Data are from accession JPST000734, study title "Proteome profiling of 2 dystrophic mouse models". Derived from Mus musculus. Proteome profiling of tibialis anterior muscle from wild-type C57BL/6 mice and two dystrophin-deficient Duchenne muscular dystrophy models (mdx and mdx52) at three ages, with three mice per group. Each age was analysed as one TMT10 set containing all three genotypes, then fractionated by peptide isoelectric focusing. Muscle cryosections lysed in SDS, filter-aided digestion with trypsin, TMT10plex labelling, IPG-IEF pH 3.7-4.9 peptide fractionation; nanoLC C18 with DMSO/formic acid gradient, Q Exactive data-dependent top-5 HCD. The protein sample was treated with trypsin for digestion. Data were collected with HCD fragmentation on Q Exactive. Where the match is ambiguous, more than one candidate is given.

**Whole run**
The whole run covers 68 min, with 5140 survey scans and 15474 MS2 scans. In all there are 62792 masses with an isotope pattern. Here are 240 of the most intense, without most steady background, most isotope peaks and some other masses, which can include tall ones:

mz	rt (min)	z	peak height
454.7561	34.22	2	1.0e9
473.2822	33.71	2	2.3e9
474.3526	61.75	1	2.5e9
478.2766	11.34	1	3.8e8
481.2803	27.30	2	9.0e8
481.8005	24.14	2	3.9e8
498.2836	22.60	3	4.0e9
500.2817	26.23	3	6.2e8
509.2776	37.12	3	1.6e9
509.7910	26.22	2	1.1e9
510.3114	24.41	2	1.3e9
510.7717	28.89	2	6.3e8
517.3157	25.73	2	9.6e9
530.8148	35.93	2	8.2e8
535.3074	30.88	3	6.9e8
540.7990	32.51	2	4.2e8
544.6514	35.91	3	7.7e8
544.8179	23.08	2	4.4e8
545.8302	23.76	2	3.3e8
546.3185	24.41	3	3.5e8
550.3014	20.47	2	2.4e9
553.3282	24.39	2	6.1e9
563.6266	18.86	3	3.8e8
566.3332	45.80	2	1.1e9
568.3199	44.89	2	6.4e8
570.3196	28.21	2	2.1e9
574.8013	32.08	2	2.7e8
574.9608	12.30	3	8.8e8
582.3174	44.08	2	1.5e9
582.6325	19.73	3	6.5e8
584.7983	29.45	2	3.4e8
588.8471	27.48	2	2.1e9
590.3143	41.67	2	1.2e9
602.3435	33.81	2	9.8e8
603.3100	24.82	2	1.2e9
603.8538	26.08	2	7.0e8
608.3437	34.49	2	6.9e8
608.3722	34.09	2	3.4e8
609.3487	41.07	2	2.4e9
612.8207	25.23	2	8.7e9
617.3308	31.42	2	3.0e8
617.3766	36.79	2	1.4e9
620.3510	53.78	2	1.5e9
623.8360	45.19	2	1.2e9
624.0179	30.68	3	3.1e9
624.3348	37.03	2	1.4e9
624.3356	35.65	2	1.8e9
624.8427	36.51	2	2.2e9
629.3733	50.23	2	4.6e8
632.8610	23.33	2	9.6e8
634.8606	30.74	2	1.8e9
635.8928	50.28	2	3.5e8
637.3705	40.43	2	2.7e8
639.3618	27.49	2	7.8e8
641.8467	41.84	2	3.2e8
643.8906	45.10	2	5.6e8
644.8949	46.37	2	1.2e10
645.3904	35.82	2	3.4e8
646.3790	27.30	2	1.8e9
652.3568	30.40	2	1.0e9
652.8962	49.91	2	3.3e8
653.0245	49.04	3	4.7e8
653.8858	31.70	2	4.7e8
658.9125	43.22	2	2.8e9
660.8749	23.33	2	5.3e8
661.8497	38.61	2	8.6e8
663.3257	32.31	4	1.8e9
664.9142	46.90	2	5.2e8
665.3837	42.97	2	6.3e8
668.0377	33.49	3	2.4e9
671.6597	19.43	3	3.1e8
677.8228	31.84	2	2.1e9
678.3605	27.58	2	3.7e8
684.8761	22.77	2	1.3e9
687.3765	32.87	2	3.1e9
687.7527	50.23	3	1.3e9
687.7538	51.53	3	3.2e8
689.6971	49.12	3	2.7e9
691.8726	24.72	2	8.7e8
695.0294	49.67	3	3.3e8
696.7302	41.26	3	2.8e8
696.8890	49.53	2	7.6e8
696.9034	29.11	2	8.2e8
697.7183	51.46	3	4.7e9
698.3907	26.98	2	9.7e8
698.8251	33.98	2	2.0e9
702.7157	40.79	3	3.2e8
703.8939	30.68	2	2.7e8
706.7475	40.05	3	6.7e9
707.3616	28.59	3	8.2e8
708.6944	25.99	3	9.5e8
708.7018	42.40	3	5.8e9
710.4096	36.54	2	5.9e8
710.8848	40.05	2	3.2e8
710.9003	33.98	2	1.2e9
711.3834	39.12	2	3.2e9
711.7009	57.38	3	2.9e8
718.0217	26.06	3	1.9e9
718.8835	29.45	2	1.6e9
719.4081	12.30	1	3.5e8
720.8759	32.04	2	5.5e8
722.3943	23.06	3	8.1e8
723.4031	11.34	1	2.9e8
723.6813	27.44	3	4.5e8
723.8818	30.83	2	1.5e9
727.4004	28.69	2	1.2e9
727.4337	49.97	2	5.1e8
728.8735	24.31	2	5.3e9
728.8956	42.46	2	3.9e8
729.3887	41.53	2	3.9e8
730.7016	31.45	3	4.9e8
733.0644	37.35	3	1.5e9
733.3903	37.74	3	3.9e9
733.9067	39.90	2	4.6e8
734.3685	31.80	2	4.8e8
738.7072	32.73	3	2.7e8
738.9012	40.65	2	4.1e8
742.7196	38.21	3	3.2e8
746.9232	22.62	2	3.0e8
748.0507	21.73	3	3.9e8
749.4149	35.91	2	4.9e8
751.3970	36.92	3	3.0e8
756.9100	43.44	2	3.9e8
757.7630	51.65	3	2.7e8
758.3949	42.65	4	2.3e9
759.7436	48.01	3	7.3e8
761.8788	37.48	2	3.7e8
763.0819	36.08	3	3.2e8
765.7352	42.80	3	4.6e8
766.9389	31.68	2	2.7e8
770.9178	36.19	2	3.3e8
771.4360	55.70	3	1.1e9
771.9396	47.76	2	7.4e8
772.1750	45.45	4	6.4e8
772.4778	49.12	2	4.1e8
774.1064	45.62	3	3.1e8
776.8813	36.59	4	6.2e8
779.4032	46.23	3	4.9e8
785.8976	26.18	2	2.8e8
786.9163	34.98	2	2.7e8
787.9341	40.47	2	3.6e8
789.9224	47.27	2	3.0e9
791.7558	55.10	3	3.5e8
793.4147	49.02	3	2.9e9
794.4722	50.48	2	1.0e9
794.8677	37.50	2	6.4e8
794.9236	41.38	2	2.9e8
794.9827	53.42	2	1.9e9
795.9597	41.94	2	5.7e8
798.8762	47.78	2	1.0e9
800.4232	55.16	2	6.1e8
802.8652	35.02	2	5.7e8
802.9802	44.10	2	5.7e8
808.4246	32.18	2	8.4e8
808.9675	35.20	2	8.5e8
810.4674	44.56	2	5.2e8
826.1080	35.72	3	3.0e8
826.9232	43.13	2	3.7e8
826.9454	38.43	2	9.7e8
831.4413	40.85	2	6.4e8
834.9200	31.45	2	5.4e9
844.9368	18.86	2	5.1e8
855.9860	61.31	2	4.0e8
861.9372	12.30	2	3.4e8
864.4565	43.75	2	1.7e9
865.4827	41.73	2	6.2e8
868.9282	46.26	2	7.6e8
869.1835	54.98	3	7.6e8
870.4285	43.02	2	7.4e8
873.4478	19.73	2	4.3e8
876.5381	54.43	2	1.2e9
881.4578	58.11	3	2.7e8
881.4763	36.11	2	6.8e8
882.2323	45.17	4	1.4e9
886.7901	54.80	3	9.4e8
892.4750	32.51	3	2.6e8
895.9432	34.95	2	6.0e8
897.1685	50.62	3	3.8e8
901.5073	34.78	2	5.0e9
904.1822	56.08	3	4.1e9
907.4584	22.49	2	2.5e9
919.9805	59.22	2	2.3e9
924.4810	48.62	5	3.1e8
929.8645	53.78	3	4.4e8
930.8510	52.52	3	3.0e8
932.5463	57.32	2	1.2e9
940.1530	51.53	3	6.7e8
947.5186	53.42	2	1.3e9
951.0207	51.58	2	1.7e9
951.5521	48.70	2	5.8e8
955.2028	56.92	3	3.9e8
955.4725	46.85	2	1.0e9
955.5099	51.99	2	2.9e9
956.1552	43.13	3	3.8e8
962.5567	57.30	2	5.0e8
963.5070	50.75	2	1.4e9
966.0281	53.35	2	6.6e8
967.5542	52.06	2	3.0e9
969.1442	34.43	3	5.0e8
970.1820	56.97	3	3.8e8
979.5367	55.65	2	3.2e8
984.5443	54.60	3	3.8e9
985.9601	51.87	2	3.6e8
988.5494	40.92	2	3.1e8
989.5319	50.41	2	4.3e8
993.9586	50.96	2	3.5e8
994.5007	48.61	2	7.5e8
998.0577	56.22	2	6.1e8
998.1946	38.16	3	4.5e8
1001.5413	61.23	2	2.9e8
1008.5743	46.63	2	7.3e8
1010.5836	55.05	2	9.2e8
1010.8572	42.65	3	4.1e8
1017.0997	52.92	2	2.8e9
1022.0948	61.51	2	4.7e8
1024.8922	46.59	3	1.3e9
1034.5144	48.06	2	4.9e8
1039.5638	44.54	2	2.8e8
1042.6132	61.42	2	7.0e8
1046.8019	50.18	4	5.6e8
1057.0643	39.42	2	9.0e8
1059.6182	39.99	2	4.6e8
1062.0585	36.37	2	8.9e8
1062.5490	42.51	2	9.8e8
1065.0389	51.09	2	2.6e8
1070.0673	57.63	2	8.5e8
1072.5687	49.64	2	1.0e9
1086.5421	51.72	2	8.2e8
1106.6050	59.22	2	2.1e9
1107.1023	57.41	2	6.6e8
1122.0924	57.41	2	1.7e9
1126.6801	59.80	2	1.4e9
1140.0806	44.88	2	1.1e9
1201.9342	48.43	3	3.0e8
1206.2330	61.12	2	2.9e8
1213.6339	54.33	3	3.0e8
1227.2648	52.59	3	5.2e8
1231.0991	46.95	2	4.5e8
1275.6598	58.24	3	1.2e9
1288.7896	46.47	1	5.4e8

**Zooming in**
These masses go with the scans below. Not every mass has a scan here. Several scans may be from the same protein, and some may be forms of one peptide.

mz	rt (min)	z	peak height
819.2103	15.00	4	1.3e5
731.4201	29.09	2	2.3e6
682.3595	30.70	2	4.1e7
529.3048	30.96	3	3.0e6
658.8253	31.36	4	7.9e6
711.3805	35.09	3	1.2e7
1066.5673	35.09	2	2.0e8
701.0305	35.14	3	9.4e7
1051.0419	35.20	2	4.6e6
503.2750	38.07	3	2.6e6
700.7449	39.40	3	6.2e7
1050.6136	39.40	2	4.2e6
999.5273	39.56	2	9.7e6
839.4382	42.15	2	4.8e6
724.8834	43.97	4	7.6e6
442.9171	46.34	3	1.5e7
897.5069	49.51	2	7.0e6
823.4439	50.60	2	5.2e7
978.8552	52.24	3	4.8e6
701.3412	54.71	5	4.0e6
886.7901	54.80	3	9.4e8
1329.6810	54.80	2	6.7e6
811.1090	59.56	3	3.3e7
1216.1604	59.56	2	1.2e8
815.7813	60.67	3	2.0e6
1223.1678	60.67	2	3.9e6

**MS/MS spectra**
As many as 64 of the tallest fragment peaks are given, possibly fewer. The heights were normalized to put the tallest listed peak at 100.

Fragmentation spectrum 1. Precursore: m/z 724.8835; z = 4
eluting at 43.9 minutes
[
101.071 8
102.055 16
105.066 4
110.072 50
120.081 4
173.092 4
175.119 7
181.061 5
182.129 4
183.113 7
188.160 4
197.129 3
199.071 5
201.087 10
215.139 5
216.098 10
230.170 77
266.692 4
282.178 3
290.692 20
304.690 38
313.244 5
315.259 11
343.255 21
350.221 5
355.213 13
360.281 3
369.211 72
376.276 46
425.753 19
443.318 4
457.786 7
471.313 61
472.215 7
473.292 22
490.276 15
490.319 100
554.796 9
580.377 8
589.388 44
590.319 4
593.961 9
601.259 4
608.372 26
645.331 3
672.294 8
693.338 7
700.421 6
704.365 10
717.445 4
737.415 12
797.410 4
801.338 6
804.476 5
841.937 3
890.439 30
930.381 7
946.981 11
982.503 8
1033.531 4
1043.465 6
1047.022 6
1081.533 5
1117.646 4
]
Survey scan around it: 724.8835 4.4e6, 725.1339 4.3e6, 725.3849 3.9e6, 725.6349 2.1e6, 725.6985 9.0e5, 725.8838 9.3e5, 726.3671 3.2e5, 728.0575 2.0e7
Marked peaks:
  101.071 Q immonium
  102.055 E immonium
  110.072 H immonium
  173.092 int. EA-CO
  201.087 int. EA
  216.098 int. SQ
  230.170 tag ion
  304.690 b3++
  315.259 a1
  343.255 b1
  369.211 b4++
  376.276 y1
  425.753 b5++
  443.318 a2
  471.313 b2
  472.215 int. ERAD
  473.292 y2-NH3
  490.276 b6++
  490.319 y2
  554.796 b7++
  580.377 a3
  589.388 y3
  590.319 b8++
  593.961 b13+++
  608.372 b3
  700.421 y4-NH3
  717.445 y4
  737.415 b4
  797.410 b11++
  804.476 y5
  890.439 b13++
  946.981 b14++
  982.503 b15++
  1047.022 b16++
  1081.533 b17-H2O++
  1117.646 y8
Rank 1: [TMT6plex]-IQHELEEAEERADIAESQVNK[TMT6plex] 0.50; or [TMT6plex]-LQHELEEAEERADIAESQVNK[TMT6plex] 0.50

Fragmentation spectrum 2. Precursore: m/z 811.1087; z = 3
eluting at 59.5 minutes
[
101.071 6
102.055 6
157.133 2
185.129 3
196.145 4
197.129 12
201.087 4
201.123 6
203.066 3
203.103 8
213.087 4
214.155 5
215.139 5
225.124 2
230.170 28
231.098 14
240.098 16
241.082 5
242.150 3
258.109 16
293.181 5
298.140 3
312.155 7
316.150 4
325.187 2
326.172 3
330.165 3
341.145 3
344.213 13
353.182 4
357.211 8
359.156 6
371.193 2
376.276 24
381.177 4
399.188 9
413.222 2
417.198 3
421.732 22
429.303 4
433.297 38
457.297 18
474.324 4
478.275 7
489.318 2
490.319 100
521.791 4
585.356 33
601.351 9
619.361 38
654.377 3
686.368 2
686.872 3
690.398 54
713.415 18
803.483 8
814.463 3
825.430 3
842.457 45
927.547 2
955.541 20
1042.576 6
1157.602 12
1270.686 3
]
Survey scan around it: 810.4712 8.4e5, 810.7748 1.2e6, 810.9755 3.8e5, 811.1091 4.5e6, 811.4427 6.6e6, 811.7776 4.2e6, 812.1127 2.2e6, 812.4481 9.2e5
Marked peaks:
  101.071 Q immonium
  102.055 E immonium
  157.133 int. IA-CO
  185.129 int. IA
  197.129 int. LT-H2O
  201.087 int. AE
  201.123 int. IS
  203.066 int. SD
  203.103 int. TE-CO
  213.087 int. TE-H2O
  214.155 int. LQ-CO
  215.139 int. LT
  230.170 tag ion
  231.098 int. TE
  240.098 int. QE-H2O
  242.150 int. LQ
  258.109 int. QE
  298.140 int. ISD-H2O
  312.155 int. EIS-H2O
  316.150 int. ISD
  330.165 int. EIS
  341.145 int. TEQ-H2O
  344.213 b1
  353.182 int. QEI-H2O
  359.156 int. TEQ
  371.193 int. QEI
  376.276 y1
  417.198 int. SDLT
  429.303 a2
  433.297 y2
  457.297 b2
  490.319 y3
  521.791 y8-H2O++
  585.356 b3
  601.351 y4-H2O
  619.361 y4
  686.368 y11-H2O++
  686.872 y11-H2O++ M+1
  690.398 y5
  713.415 b4
  803.483 y6
  814.463 a5
  825.430 b5-NH3
  842.457 b5
  927.547 a6
  955.541 b6
  1042.576 b7
  1157.602 b8
  1270.686 b9
Rank 1: [TMT6plex]-NLQQEISDLTEQIAEGGK[TMT6plex] 0.99

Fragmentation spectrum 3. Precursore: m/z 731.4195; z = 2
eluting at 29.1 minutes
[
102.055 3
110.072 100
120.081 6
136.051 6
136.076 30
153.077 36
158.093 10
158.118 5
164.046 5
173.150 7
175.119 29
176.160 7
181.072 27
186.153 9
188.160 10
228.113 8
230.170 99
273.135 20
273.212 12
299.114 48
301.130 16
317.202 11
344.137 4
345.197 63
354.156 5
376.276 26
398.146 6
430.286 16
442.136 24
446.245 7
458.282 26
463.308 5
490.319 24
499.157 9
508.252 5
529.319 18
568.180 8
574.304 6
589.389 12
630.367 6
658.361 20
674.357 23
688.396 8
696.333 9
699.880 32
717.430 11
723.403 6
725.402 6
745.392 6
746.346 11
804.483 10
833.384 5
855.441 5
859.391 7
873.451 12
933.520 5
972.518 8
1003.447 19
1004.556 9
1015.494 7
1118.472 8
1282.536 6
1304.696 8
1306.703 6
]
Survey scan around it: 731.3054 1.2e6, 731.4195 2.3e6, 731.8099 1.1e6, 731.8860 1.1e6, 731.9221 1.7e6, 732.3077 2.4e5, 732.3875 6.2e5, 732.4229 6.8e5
Marked peaks:
  102.055 E immonium
  230.170 tag ion
  317.202 a1
  345.197 b1
  376.276 y1
  430.286 a2
  458.282 b2
  490.319 y2
  529.319 b3
  589.389 y3
  630.367 a4
  658.361 b4
  745.392 b5
  804.483 y5
  855.441 b6-H2O
  873.451 b6
  933.520 y6
  972.518 b7
  1004.556 y7
Rank 1: [TMT6plex]-DIAESQVNK[TMT6plex] 0.99

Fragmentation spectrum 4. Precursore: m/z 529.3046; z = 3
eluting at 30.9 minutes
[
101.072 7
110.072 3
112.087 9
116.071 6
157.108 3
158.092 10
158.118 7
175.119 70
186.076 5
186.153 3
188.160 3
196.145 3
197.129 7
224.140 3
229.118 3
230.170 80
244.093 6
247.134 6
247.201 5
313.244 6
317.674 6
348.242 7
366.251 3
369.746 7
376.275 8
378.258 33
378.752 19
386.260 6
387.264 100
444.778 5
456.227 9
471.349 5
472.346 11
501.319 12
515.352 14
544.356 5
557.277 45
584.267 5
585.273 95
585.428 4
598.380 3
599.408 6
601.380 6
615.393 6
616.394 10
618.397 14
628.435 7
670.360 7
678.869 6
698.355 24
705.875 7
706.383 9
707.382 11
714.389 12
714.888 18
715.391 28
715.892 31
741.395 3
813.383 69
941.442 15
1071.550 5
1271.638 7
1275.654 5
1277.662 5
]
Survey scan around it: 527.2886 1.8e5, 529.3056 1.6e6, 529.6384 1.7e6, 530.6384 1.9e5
Marked peaks:
  101.072 Q immonium
  112.087 R-NH3 immonium
  157.108 y1-H2O
  158.092 y1-NH3
  175.119 y1
  229.118 int. ID
  230.170 tag ion
  244.093 int. DQ
  378.752 y4-NH3++
  387.264 y4++
  444.778 y5++
  456.227 b2
  471.349 int. LK[TMT6plex]
  501.319 y6++
  515.352 y2-NH3
  557.277 a3
  585.273 b3
  599.408 int. QLK[TMT6plex]
  628.435 y3-NH3
  670.360 a4
  698.355 b4
  813.383 b5
  941.442 b6
Rank 1: [TMT6plex]-D[Dehydrated]EEIDQLK[TMT6plex]R 0.75; or [TMT6plex]-DE[Dehydrated]EIDQLK[TMT6plex]R 0.10

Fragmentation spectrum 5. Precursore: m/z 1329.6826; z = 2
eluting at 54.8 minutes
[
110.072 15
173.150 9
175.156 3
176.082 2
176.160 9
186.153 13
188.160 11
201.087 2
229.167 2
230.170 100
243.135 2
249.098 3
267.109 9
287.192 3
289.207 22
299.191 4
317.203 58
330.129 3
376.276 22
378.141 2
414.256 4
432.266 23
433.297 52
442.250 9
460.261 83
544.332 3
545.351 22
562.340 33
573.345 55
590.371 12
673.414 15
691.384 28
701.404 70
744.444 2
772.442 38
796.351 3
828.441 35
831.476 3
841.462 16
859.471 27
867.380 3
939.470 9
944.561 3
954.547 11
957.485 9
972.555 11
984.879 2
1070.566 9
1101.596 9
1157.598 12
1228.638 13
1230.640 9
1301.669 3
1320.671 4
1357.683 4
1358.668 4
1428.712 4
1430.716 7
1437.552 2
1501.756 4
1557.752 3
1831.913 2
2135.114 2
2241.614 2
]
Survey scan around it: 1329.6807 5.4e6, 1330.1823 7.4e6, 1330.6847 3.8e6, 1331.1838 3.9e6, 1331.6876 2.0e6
Marked peaks:
  110.072 H immonium
  201.087 int. EA
  230.170 tag ion
  243.135 int. LE
  249.098 int. EH-H2O
  267.109 int. EH
  289.207 a1
  317.203 b1
  330.129 int. EEA
  376.276 y1
  432.266 a2
  433.297 y2
  442.250 b2-H2O
  460.261 b2
  544.332 y3-H2O
  545.351 a3
  562.340 y3
  573.345 b3
  691.384 y4
  701.404 b4
  744.444 a5
  772.442 b5
  828.441 y5
  831.476 a6
  841.462 b6-H2O
  859.471 b6
  939.470 y6-H2O
  944.561 a7
  954.547 b7-H2O
  957.485 y6
  972.555 b7
  1070.566 y7
  1101.596 b8
  1157.598 y8
  1228.638 y9
  1230.640 b9
  1301.669 b10
  1320.671 parent-H2O++
  1357.683 y10
  1428.712 y11
  1430.716 b11
  1501.756 b12
  1557.752 y12
Rank 1: [TMT6plex]-SE[Methyl]LQASLEEAEASLEHEEGK[TMT6plex] 0.90

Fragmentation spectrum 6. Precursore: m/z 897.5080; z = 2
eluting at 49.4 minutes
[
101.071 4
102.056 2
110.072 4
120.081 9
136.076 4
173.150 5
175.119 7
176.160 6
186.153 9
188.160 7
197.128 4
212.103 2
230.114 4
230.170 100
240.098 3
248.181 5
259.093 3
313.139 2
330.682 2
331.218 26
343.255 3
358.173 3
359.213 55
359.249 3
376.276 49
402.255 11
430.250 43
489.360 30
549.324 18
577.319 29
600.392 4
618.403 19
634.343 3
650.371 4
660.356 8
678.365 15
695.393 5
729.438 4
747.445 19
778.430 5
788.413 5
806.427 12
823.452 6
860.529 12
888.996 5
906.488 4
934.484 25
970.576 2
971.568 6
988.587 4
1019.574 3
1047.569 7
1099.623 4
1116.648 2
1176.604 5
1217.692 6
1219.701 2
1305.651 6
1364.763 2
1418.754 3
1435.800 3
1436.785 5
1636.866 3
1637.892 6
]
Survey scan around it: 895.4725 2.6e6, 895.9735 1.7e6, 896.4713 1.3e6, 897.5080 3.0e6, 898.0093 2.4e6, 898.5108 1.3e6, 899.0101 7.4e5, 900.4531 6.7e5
Marked peaks:
  101.071 Q immonium
  102.056 E immonium
  120.081 F immonium
  212.103 int. TQ-H2O
  230.114 int. TQ
  230.170 tag ion
  259.093 int. EE
  331.218 a1
  358.173 int. TQQ
  359.213 b1
  359.249 y1-NH3
  376.276 y1
  402.255 a2
  430.250 b2
  489.360 y2
  549.324 a3
  577.319 b3
  600.392 y3-H2O
  618.403 y3
  650.371 a4
  660.356 b4-H2O
  678.365 b4
  729.438 y4-H2O
  747.445 y4
  778.430 a5
  788.413 b5-H2O
  806.427 b5
  860.529 y5
  888.996 parent-NH3++
  906.488 a6
  934.484 b6
  970.576 y6-H2O
  971.568 y6-NH3
  988.587 y6
  1019.574 a7
  1047.569 b7
  1099.623 y7-NH3
  1116.648 y7
  1176.604 b8
  1217.692 y8
  1305.651 b9
  1364.763 y9
  1435.800 y10
Rank 1: [TMT6plex]-Q[Deamidated]AFTQQIEELK[TMT6plex] 0.99

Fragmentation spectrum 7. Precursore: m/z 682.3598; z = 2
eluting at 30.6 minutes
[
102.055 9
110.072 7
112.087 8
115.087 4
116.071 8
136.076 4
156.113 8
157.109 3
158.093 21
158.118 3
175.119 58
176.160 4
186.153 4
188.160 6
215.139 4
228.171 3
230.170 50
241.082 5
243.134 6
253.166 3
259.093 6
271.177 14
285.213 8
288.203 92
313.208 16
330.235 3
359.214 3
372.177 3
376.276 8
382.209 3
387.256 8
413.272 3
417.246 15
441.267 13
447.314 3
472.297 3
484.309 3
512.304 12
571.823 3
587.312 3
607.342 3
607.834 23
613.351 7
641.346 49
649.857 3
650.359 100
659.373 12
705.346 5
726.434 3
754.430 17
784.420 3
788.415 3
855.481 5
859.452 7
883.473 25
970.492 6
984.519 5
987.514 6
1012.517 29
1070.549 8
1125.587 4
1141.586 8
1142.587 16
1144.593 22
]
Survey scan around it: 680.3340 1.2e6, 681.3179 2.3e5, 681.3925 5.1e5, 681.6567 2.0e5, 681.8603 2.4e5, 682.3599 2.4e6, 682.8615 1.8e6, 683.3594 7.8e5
Marked peaks:
  102.055 E immonium
  112.087 R-NH3 immonium
  157.109 y1-H2O
  158.093 y1-NH3
  175.119 y1
  230.170 tag ion
  271.177 y2-NH3
  288.203 y2
  372.177 int. EIE
  417.246 y3
  441.267 b2-CH4SO
  512.304 b3-CH4SO
  641.346 b4-CH4SO
  650.359 parent-CH4SO++
  659.373 y5
  705.346 b4
  754.430 b5-CH4SO
  788.415 y6
  859.452 y7
  883.473 b6-CH4SO
  970.492 y8-NH3
  987.514 y8
  1012.517 b7-CH4SO
Rank 1: [TMT6plex]-M[Oxidation]QAEIEELR 0.99

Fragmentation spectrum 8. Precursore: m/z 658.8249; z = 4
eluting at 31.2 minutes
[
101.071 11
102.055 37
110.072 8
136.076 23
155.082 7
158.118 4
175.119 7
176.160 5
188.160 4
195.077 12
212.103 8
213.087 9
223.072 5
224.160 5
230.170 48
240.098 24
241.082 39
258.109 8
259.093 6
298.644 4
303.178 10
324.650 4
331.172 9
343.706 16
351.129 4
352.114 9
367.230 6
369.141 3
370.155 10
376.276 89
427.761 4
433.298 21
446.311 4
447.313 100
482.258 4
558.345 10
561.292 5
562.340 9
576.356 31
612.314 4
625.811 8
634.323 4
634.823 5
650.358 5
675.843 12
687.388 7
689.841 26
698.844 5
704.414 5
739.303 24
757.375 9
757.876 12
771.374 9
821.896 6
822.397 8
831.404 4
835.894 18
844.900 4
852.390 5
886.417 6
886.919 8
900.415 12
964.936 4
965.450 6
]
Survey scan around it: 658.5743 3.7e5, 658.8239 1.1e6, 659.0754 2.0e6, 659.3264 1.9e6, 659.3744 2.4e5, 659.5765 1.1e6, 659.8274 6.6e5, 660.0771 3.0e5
Marked peaks: no ion series assigned
Rank 1: not identified

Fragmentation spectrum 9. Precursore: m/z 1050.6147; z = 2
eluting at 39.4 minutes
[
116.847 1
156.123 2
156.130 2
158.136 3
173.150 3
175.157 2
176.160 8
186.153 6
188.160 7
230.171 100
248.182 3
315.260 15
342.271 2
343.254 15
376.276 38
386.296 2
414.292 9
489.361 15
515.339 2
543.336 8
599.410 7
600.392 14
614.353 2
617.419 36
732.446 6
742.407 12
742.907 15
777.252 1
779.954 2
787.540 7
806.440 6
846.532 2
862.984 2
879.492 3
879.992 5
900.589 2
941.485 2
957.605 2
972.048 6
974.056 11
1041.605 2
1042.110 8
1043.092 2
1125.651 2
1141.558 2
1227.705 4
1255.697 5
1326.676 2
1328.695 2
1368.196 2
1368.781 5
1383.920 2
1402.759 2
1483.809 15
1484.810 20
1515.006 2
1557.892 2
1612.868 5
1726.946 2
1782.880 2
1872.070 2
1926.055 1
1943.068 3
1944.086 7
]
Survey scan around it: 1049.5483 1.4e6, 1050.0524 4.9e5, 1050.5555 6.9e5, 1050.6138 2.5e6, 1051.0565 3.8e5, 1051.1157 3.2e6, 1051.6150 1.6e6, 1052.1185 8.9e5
Marked peaks:
  230.171 tag ion
  315.260 a1
  343.254 b1
  376.276 y1
  386.296 a2
  414.292 b2
  489.361 y2
  515.339 a3
  543.336 b3
  599.410 y3-H2O
  600.392 y3-NH3
  617.419 y3
  732.446 y4
  742.407 b9++
  742.907 b9++ M+1
  806.440 b10++
  862.984 b11++
  879.492 y11++
  879.992 y11++ M+1
  900.589 b4
  1041.605 parent-H2O++
  1042.110 parent-NH3++
  1227.705 a7
  1255.697 b7
  1368.781 b8
  1483.809 b9
  1484.810 b9 M+1
  1557.892 y9
Rank 1: [TMT6plex]-IAEK[TMT6plex]D[Dehydrated]EEIDQLK[TMT6plex] 0.70; or [TMT6plex]-IAEK[TMT6plex]DE[Dehydrated]EIDQLK[TMT6plex] 0.10; or [TMT6plex]-IAEK[TMT6plex]DEE[Dehydrated]IDQLK[TMT6plex] 0.10

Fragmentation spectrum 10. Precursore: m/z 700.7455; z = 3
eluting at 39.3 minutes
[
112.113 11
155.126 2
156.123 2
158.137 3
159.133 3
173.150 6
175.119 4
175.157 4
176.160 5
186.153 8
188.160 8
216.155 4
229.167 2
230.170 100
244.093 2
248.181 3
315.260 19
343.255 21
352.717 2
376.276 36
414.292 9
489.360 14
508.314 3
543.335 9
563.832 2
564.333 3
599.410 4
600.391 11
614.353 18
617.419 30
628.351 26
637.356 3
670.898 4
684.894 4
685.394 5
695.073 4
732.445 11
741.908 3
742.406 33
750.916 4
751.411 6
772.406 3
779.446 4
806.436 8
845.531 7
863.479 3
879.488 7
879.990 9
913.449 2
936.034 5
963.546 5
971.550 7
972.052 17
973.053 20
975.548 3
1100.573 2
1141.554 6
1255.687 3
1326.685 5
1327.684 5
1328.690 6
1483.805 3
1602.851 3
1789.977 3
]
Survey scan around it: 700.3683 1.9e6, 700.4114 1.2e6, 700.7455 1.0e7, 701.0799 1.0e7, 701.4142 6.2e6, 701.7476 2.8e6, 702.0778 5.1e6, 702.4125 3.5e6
Marked peaks:
  230.170 tag ion
  244.093 int. DQ
  315.260 a1
  343.255 b1
  376.276 y1
  414.292 b2
  489.360 y2
  508.314 b5++
  543.335 b3
  563.832 b6++
  564.333 b6++ M+1
  599.410 y3-H2O
  600.391 y3-NH3
  617.419 y3
  628.351 b7++
  684.894 b8++
  685.394 b8++ M+1
  695.073 parent-NH3+++
  732.445 y4
  742.406 b9++
  779.446 y9++
  806.436 b10++
  845.531 y5
  879.488 y11++
  879.990 y11++ M+1
  1255.687 b7
  1483.805 b9
Rank 1: [TMT6plex]-IAEK[TMT6plex]DE[Dehydrated]EIDQLK[TMT6plex] 0.55; or [TMT6plex]-IAEK[TMT6plex]D[Dehydrated]EEIDQLK[TMT6plex] 0.25; or [TMT6plex]-IAEK[TMT6plex]DEE[Dehydrated]IDQLK[TMT6plex] 0.05

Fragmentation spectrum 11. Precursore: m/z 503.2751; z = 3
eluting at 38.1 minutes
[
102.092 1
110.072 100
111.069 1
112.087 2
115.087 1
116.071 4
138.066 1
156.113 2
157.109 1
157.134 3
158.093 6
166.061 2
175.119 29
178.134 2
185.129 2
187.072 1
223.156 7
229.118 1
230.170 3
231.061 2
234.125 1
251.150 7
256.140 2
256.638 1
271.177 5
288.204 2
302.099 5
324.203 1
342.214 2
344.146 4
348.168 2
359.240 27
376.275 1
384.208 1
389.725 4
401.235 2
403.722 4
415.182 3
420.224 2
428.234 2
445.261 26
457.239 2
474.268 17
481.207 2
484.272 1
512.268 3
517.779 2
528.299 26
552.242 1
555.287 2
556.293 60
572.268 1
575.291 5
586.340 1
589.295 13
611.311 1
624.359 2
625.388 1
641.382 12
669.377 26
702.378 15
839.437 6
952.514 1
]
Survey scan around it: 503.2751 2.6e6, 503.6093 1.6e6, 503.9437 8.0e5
Marked peaks:
  110.072 H immonium
  112.087 R-NH3 immonium
  157.109 y1-H2O
  157.134 int. AL-CO
  158.093 y1-NH3
  175.119 y1
  185.129 int. AL
  187.072 int. DA
  223.156 int. LH-CO
  229.118 int. LD
  230.170 tag ion
  231.061 int. DD
  251.150 int. LH
  271.177 y2-NH3
  288.204 y2
  302.099 int. DDA
  342.214 y3-NH3
  344.146 int. LDD
  359.240 y3
  403.722 b5++
  415.182 int. LDDA
  420.224 y7++
  428.234 b2
  457.239 y4-NH3
  474.268 y4
  481.207 int. HLDD
  517.779 b7++
  528.299 a3
  556.293 b3
  572.268 y5-NH3
  575.291 b8++
  589.295 y5
  641.382 a4
  669.377 b4
  702.378 y6
  839.437 y7
  952.514 y8
Rank 1: [TMT6plex]-D[Dehydrated]TQLHLDDALR 0.75; or [TMT6plex]-DT[Dehydrated]QLHLDDALR 0.10

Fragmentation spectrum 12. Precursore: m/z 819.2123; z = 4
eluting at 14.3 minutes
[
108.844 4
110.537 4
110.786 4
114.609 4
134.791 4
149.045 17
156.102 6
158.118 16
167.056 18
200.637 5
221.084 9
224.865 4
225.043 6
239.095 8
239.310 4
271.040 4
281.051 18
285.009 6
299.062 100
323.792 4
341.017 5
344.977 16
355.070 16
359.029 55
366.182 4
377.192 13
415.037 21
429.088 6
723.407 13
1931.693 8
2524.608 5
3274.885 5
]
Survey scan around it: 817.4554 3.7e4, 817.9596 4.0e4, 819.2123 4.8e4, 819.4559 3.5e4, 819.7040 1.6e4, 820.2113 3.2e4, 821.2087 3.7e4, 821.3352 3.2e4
Marked peaks: no ion series assigned
Rank 1: none found

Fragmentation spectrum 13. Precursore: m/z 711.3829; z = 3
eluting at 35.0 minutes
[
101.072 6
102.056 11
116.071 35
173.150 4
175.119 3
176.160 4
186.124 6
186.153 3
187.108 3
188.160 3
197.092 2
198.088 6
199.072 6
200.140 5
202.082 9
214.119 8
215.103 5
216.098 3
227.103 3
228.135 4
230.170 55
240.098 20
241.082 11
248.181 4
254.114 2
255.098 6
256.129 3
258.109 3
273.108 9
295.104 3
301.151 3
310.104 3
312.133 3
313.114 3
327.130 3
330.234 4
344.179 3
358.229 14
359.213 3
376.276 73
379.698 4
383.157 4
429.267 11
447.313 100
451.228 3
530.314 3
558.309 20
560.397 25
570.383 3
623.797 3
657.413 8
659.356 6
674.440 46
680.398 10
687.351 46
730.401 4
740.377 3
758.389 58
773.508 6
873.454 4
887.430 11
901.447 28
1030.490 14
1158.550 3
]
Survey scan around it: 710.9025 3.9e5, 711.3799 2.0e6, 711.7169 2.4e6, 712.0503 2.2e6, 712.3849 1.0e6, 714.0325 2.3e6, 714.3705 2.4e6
Marked peaks:
  101.072 Q immonium
  102.056 E immonium
  186.124 int. NV-CO
  187.108 int. AE[Methyl]-CO
  197.092 int. AE[Methyl]-H2O
  198.088 int. QS-H2O
  200.140 int. NL-CO
  202.082 int. SN
  214.119 int. NV
  215.103 int. AE[Methyl]
  216.098 int. QS
  228.135 int. NL
  230.170 tag ion
  240.098 int. EQ-H2O
  255.098 int. E[Methyl]E-H2O
  258.109 int. EQ
  273.108 int. E[Methyl]E
  301.151 int. SNV
  330.234 a1
  358.229 b1
  376.276 y1
  429.267 b2
  447.313 y2
  530.314 a3
  558.309 b3
  560.397 y3
  657.413 y4-NH3
  659.356 a4
  674.440 y4
  687.351 b4
  740.377 b5-H2O
  758.389 b5
  773.508 y5
  873.454 a6
  901.447 b6
  1030.490 b7
  1158.550 b8
Rank 1: [TMT6plex]-QAEEAE[Methyl]EQSNVNLAK[TMT6plex] 0.85; or other 0.15

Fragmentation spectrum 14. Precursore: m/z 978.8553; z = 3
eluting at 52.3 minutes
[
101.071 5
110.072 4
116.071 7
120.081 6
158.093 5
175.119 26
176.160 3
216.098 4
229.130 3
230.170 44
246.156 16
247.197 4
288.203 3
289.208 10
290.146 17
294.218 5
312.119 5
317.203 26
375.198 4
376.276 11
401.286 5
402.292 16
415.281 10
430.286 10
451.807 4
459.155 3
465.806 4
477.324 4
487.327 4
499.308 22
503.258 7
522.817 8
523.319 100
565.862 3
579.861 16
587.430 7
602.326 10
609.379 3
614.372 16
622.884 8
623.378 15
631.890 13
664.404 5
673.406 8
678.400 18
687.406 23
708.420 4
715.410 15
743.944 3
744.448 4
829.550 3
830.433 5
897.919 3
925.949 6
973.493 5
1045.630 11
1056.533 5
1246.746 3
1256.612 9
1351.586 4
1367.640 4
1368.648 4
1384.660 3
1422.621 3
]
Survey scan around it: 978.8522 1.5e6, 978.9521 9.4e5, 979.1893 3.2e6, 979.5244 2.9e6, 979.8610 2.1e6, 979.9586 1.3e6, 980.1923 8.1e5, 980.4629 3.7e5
Marked peaks:
  101.071 Q immonium
  158.093 y1-NH3
  175.119 y1
  216.098 int. SQ
  229.130 y2-NH3
  230.170 tag ion
  246.156 y2
  294.218 b1++
  375.198 y3
  415.281 b3++
  465.806 b4++
  503.258 y4
  523.319 b5++
  579.861 b6++
  587.430 b1
  602.326 y5
  614.372 b7-H2O++
  623.378 b7++
  678.400 b8-H2O++
  687.406 b8++
  715.410 y6
  743.944 b9++
  744.448 b9++ M+1
  829.550 b3
  830.433 y7
  973.493 y8
  1045.630 b5
  1056.533 y9-CH4SO
  1256.612 y11-CH4SO
Rank 1: [TMT6plex]-K[TMT6plex]LETDISQIQGE[Methyl]M[Oxidation]E[Methyl]DIVQEAR 0.85; or other 0.15

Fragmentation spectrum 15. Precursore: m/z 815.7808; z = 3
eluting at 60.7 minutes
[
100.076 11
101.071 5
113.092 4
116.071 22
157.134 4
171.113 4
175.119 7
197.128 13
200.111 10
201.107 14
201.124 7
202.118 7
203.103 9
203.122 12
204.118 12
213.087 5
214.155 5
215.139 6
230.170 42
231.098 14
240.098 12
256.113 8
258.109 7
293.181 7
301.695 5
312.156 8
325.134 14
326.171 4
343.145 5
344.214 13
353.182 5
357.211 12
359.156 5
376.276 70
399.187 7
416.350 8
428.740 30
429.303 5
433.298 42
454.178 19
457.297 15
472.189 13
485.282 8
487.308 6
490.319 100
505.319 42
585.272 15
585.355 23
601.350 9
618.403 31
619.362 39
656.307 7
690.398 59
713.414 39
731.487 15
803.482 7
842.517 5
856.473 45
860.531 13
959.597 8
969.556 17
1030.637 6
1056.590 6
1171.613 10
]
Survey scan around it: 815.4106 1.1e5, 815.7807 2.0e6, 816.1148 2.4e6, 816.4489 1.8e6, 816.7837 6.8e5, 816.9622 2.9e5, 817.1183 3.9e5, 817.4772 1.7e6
Against scan 2, this peptide measures about 14.02 Da heavier. Shared peaks include that scan's b3, b4, y1, y2, y3, y4, y5 and y6. Moved by the same mass: scan 2's b5 to 856.473, b6 to 969.556, b7 to 1056.590, b8 to 1171.613.
Marked peaks:
  101.071 Q immonium
  197.128 int. LT-H2O
  201.124 int. IS
  203.103 int. TE-CO
  213.087 int. TE-H2O
  215.139 int. LT
  230.170 tag ion
  231.098 int. TE
  240.098 int. EQ-H2O
  258.109 int. EQ
  344.214 b1
  359.156 int. TEQ
  376.276 y1
  429.303 a2
  433.298 y2
  457.297 b2
  490.319 y3
  585.355 b3
  601.350 y4-H2O
  619.362 y4
  690.398 y5
  713.414 b4
  803.482 y6
  856.473 b5
  969.556 b6
  1056.590 b7
  1171.613 b8
Rank 1: [TMT6plex]-NLQQE[Methyl]ISDLTEQIAEGGK[TMT6plex] 0.90

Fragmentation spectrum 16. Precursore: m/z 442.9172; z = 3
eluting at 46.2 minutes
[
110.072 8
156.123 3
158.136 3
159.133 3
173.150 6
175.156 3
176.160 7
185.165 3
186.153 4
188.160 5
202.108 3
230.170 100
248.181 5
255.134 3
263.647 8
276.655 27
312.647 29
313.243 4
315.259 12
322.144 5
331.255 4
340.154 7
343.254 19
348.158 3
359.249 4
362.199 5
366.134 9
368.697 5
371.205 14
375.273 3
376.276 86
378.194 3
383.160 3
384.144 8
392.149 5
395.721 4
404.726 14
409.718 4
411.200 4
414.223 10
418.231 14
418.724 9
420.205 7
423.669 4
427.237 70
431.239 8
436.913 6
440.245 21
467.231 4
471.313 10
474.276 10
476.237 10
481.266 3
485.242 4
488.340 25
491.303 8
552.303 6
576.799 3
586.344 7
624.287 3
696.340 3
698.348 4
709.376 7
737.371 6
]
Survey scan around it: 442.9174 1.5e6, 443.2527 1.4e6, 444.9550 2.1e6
Marked peaks:
  230.170 tag ion
  315.259 a1
  343.254 b1
  359.249 y1-NH3
  366.134 int. D[Cation:Ca]LV
  376.276 y1
  420.205 y5-NH3++
  436.913 parent-H2O+++
  471.313 b2
  474.276 y2-NH3
  491.303 y2
  624.287 b3
  709.376 a4
  737.371 b4
Rank 1: [TMT6plex]-LQDLVDK[TMT6plex] + a calcium ion in place of two protons (+37.947 Da) (site open) 0.90

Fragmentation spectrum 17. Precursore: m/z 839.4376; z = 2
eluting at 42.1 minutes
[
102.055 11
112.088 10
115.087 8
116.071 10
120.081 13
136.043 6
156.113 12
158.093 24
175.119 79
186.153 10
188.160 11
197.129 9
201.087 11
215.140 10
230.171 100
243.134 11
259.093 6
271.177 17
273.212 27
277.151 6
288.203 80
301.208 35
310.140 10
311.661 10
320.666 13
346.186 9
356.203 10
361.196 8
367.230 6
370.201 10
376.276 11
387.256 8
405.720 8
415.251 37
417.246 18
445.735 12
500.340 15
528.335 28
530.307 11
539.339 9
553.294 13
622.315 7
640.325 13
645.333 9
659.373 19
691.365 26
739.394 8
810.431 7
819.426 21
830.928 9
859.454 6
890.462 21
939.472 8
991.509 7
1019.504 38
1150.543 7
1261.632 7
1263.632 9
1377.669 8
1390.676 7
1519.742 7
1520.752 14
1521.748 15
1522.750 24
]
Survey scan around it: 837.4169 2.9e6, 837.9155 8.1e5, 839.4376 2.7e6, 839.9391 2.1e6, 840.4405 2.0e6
Compared with scan 7, this peptide measures about 314.16 Da heavier. Shared peaks include scan 7's y1, y2, y3, y5 and y7. Shifted by that mass: that scan's b4 to 1019.504 (b7 here).
Marked peaks:
  102.055 E immonium
  112.088 R-NH3 immonium
  158.093 y1-NH3
  175.119 y1
  201.087 int. AE
  215.140 int. EI-CO
  230.171 tag ion
  243.134 int. EI
  259.093 int. EE
  271.177 y2-NH3
  273.212 a1
  288.203 y2
  301.208 b1
  387.256 a2
  415.251 b2
  417.246 y3
  500.340 a3
  528.335 b3
  659.373 y5
  691.365 b4
  819.426 b5
  830.928 parent-NH3++
  859.454 y7
  890.462 b6
  991.509 a7
  1019.504 b7
  1150.543 y9
  1261.632 b9
  1263.632 y10
  1377.669 y11
  1390.676 b10
Rank 1: [TMT6plex]-ANLM[Dioxidation]QAEIEELR 0.90

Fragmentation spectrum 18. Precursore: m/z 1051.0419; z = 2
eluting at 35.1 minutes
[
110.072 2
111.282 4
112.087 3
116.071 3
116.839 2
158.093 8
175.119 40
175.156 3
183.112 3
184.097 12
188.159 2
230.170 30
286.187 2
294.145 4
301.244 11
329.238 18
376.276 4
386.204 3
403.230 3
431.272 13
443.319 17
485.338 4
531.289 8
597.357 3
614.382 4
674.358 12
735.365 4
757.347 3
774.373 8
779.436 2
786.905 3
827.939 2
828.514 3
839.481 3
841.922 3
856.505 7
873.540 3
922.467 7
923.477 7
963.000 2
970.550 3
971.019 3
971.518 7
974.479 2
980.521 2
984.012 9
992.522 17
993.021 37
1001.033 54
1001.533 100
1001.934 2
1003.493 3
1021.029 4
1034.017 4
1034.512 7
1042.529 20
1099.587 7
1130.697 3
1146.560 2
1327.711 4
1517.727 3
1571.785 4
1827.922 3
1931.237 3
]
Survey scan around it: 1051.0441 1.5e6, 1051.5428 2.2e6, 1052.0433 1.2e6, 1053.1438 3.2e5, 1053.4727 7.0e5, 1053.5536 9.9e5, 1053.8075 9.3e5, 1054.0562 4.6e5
Marked peaks:
  112.087 R-NH3 immonium
  158.093 y1-NH3
  175.119 y1
  230.170 tag ion
  301.244 a1
  329.238 b1
  386.204 y2-NH3
  403.230 y2
  485.338 b2
  531.289 y3
  597.357 b3-NH3
  614.382 b3
  757.347 y5-NH3
  774.373 y5
  828.514 a5
  839.481 b5-NH3
  856.505 b5
  970.550 b6
  1042.529 parent-NH3++
  1099.587 b7
  1327.711 b9
Rank 1: [TMT6plex]-VRELENEVENEQK[Succinyl]R 0.90

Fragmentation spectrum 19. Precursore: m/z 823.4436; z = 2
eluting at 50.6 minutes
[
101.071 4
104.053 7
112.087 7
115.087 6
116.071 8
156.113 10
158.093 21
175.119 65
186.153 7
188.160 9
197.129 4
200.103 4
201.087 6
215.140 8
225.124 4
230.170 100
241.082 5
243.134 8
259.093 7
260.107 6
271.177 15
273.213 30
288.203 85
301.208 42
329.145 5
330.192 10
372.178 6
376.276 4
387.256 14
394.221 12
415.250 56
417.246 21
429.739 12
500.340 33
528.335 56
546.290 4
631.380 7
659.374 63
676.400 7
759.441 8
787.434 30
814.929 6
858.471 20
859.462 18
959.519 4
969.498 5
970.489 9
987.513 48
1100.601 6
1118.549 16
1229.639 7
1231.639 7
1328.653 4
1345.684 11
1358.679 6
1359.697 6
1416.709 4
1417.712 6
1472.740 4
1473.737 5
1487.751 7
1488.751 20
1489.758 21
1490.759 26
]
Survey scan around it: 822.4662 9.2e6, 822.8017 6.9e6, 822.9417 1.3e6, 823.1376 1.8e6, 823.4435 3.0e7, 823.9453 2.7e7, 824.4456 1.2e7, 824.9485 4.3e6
Compared with scan 17, this peptide measures about 31.99 Da lighter. Recurring here: scan 17's b1, b2, b3, y1, y2 and y3. Shifted by that mass: that scan's b4 to 659.374, b5 to 787.434, b6 to 858.471, b7 to 987.513, b9 to 1229.639.
Marked peaks:
  101.071 Q immonium
  104.053 M immonium
  112.087 R-NH3 immonium
  158.093 y1-NH3
  175.119 y1
  200.103 int. QA
  201.087 int. AE
  215.140 int. EI-CO
  225.124 int. EI-H2O
  230.170 tag ion
  241.082 int. EE-H2O
  243.134 int. EI
  259.093 int. EE
  260.107 int. MQ
  271.177 y2-NH3
  273.213 a1
  288.203 y2
  301.208 b1
  329.145 int. QAE
  372.178 int. EIE
  387.256 a2
  415.250 b2
  417.246 y3
  500.340 a3
  528.335 b3
  546.290 y4
  631.380 a4
  659.374 b4
  759.441 a5
  787.434 b5
  814.929 parent-NH3++
  858.471 b6
  959.519 a7
  969.498 b7-H2O
  970.489 b7-NH3
  987.513 b7
  1100.601 b8
  1118.549 y9
  1229.639 b9
  1231.639 y10
  1328.653 y11-NH3
  1345.684 y11
  1358.679 b10
Rank 1: [TMT6plex]-ANLMQAEIEELR 0.99

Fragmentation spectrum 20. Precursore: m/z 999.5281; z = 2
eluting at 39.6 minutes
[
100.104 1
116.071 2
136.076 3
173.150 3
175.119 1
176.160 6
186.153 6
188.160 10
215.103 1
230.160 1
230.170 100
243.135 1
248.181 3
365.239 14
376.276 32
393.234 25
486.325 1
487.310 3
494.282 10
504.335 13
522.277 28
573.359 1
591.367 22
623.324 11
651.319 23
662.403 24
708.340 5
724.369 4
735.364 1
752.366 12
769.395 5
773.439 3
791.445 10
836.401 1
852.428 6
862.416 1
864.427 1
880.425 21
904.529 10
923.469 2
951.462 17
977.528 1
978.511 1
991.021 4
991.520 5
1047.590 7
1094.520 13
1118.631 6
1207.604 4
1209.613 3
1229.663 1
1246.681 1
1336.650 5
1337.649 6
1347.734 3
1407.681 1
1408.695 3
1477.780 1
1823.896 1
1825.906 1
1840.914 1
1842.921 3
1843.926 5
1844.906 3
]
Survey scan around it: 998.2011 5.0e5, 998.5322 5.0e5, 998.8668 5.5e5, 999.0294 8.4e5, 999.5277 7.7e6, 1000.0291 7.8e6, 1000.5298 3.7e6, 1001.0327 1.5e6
Marked peaks:
  136.076 Y immonium
  215.103 int. AE[Methyl]
  230.170 tag ion
  243.135 int. LE
  365.239 a1
  376.276 y1
  393.234 b1
  486.325 y2-H2O
  487.310 y2-NH3
  494.282 a2
  504.335 y2
  522.277 b2
  573.359 y3-H2O
  591.367 y3
  623.324 a3
  651.319 b3
  662.403 y4
  724.369 a4
  752.366 b4
  773.439 y5-H2O
  791.445 y5
  852.428 a5
  862.416 b5-H2O
  880.425 b5
  904.529 y6
  923.469 a6
  951.462 b6
  991.021 parent-NH3++
  991.520 parent-NH3++ M+1
  1047.590 y7
  1094.520 b7
  1118.631 y8
  1207.604 b8
  1229.663 y9-NH3
  1246.681 y9
  1336.650 b9
  1337.649 b9 M+1
  1347.734 y10
  1407.681 b10
Rank 1: [TMT6plex]-YEETQAE[Methyl]LEASQK[TMT6plex] 0.90

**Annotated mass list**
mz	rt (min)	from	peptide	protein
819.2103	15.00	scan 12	unknown	-
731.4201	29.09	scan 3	[TMT6plex]-DIAESQVNK[TMT6plex]	Myh4 (or a close relative)
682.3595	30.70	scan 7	[TMT6plex]-M[Oxidation]QAEIEELR	Myh4
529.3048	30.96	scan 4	[TMT6plex]-D[Dehydrated]EEIDQLK[TMT6plex]R (site uncertain)	Myh4 (or a close relative)
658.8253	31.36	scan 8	unknown	-
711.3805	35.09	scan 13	[TMT6plex]-QAEEAE[Methyl]EQSNVNLAK[TMT6plex]	Myh4 (or a close relative)
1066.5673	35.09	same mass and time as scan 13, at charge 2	[TMT6plex]-QAEEAE[Methyl]EQSNVNLAK[TMT6plex]	Myh4 (or a close relative)
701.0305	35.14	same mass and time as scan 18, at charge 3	[TMT6plex]-VRELENEVENEQK[Succinyl]R	Myh4
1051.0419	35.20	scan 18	[TMT6plex]-VRELENEVENEQK[Succinyl]R	Myh4
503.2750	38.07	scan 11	[TMT6plex]-D[Dehydrated]TQLHLDDALR (site uncertain)	Myh4 (or a close relative)
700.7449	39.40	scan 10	[TMT6plex]-IAEK[TMT6plex]DE[Dehydrated]EIDQLK[TMT6plex] (site uncertain)	Myh4 (or a close relative)
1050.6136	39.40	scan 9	[TMT6plex]-IAEK[TMT6plex]D[Dehydrated]EEIDQLK[TMT6plex] (site uncertain)	Myh4 (or a close relative)
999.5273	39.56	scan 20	[TMT6plex]-YEETQAE[Methyl]LEASQK[TMT6plex]	Myh4
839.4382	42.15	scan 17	[TMT6plex]-ANLM[Dioxidation]QAEIEELR	Myh4
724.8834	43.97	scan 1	[TMT6plex]-IQHELEEAEERADIAESQVNK[TMT6plex] (I or L uncertain)	Myh4 (or a close relative)
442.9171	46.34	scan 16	[TMT6plex]-LQDLVDK[TMT6plex] + a calcium ion in place of two protons (+37.947 Da) (site open)	Myh4 (or a close relative)
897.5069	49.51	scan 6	[TMT6plex]-Q[Deamidated]AFTQQIEELK[TMT6plex]	Myh4 (or a close relative)
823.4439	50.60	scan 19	[TMT6plex]-ANLMQAEIEELR	Myh4
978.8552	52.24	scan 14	[TMT6plex]-K[TMT6plex]LETDISQIQGE[Methyl]M[Oxidation]E[Methyl]DIVQEAR	Myh4 (or a close relative)
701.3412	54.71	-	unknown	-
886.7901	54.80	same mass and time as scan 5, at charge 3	[TMT6plex]-SE[Methyl]LQASLEEAEASLEHEEGK[TMT6plex]	Myh4
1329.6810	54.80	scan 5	[TMT6plex]-SE[Methyl]LQASLEEAEASLEHEEGK[TMT6plex]	Myh4
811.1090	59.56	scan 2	[TMT6plex]-NLQQEISDLTEQIAEGGK[TMT6plex]	Myh4 (or a close relative)
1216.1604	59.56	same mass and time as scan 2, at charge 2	[TMT6plex]-NLQQEISDLTEQIAEGGK[TMT6plex]	Myh4 (or a close relative)
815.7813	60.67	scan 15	[TMT6plex]-NLQQE[Methyl]ISDLTEQIAEGGK[TMT6plex]	Myh4 (or a close relative)
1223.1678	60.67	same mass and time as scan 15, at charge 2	[TMT6plex]-NLQQE[Methyl]ISDLTEQIAEGGK[TMT6plex]	Myh4 (or a close relative)

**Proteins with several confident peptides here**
- Scans 1, 2, 3, 4, 5, 6, 7, 9, 10, 11, 13, 14, 15, 16, 17, 18, 19 and 20: 15 peptides of Myosin-4 (Myh4, Q5SX39). These scans cover residues 1310-1320, 1464-1476, 1508-1525, 1542-1561, 1580-1592, 1656-1666, 1682-1693, 1733-1753, 1823-1836, 1868-1874, 1885-1899 and 1903-1923 of its 1939 residues. 10 of the peptides could also come from a close relative.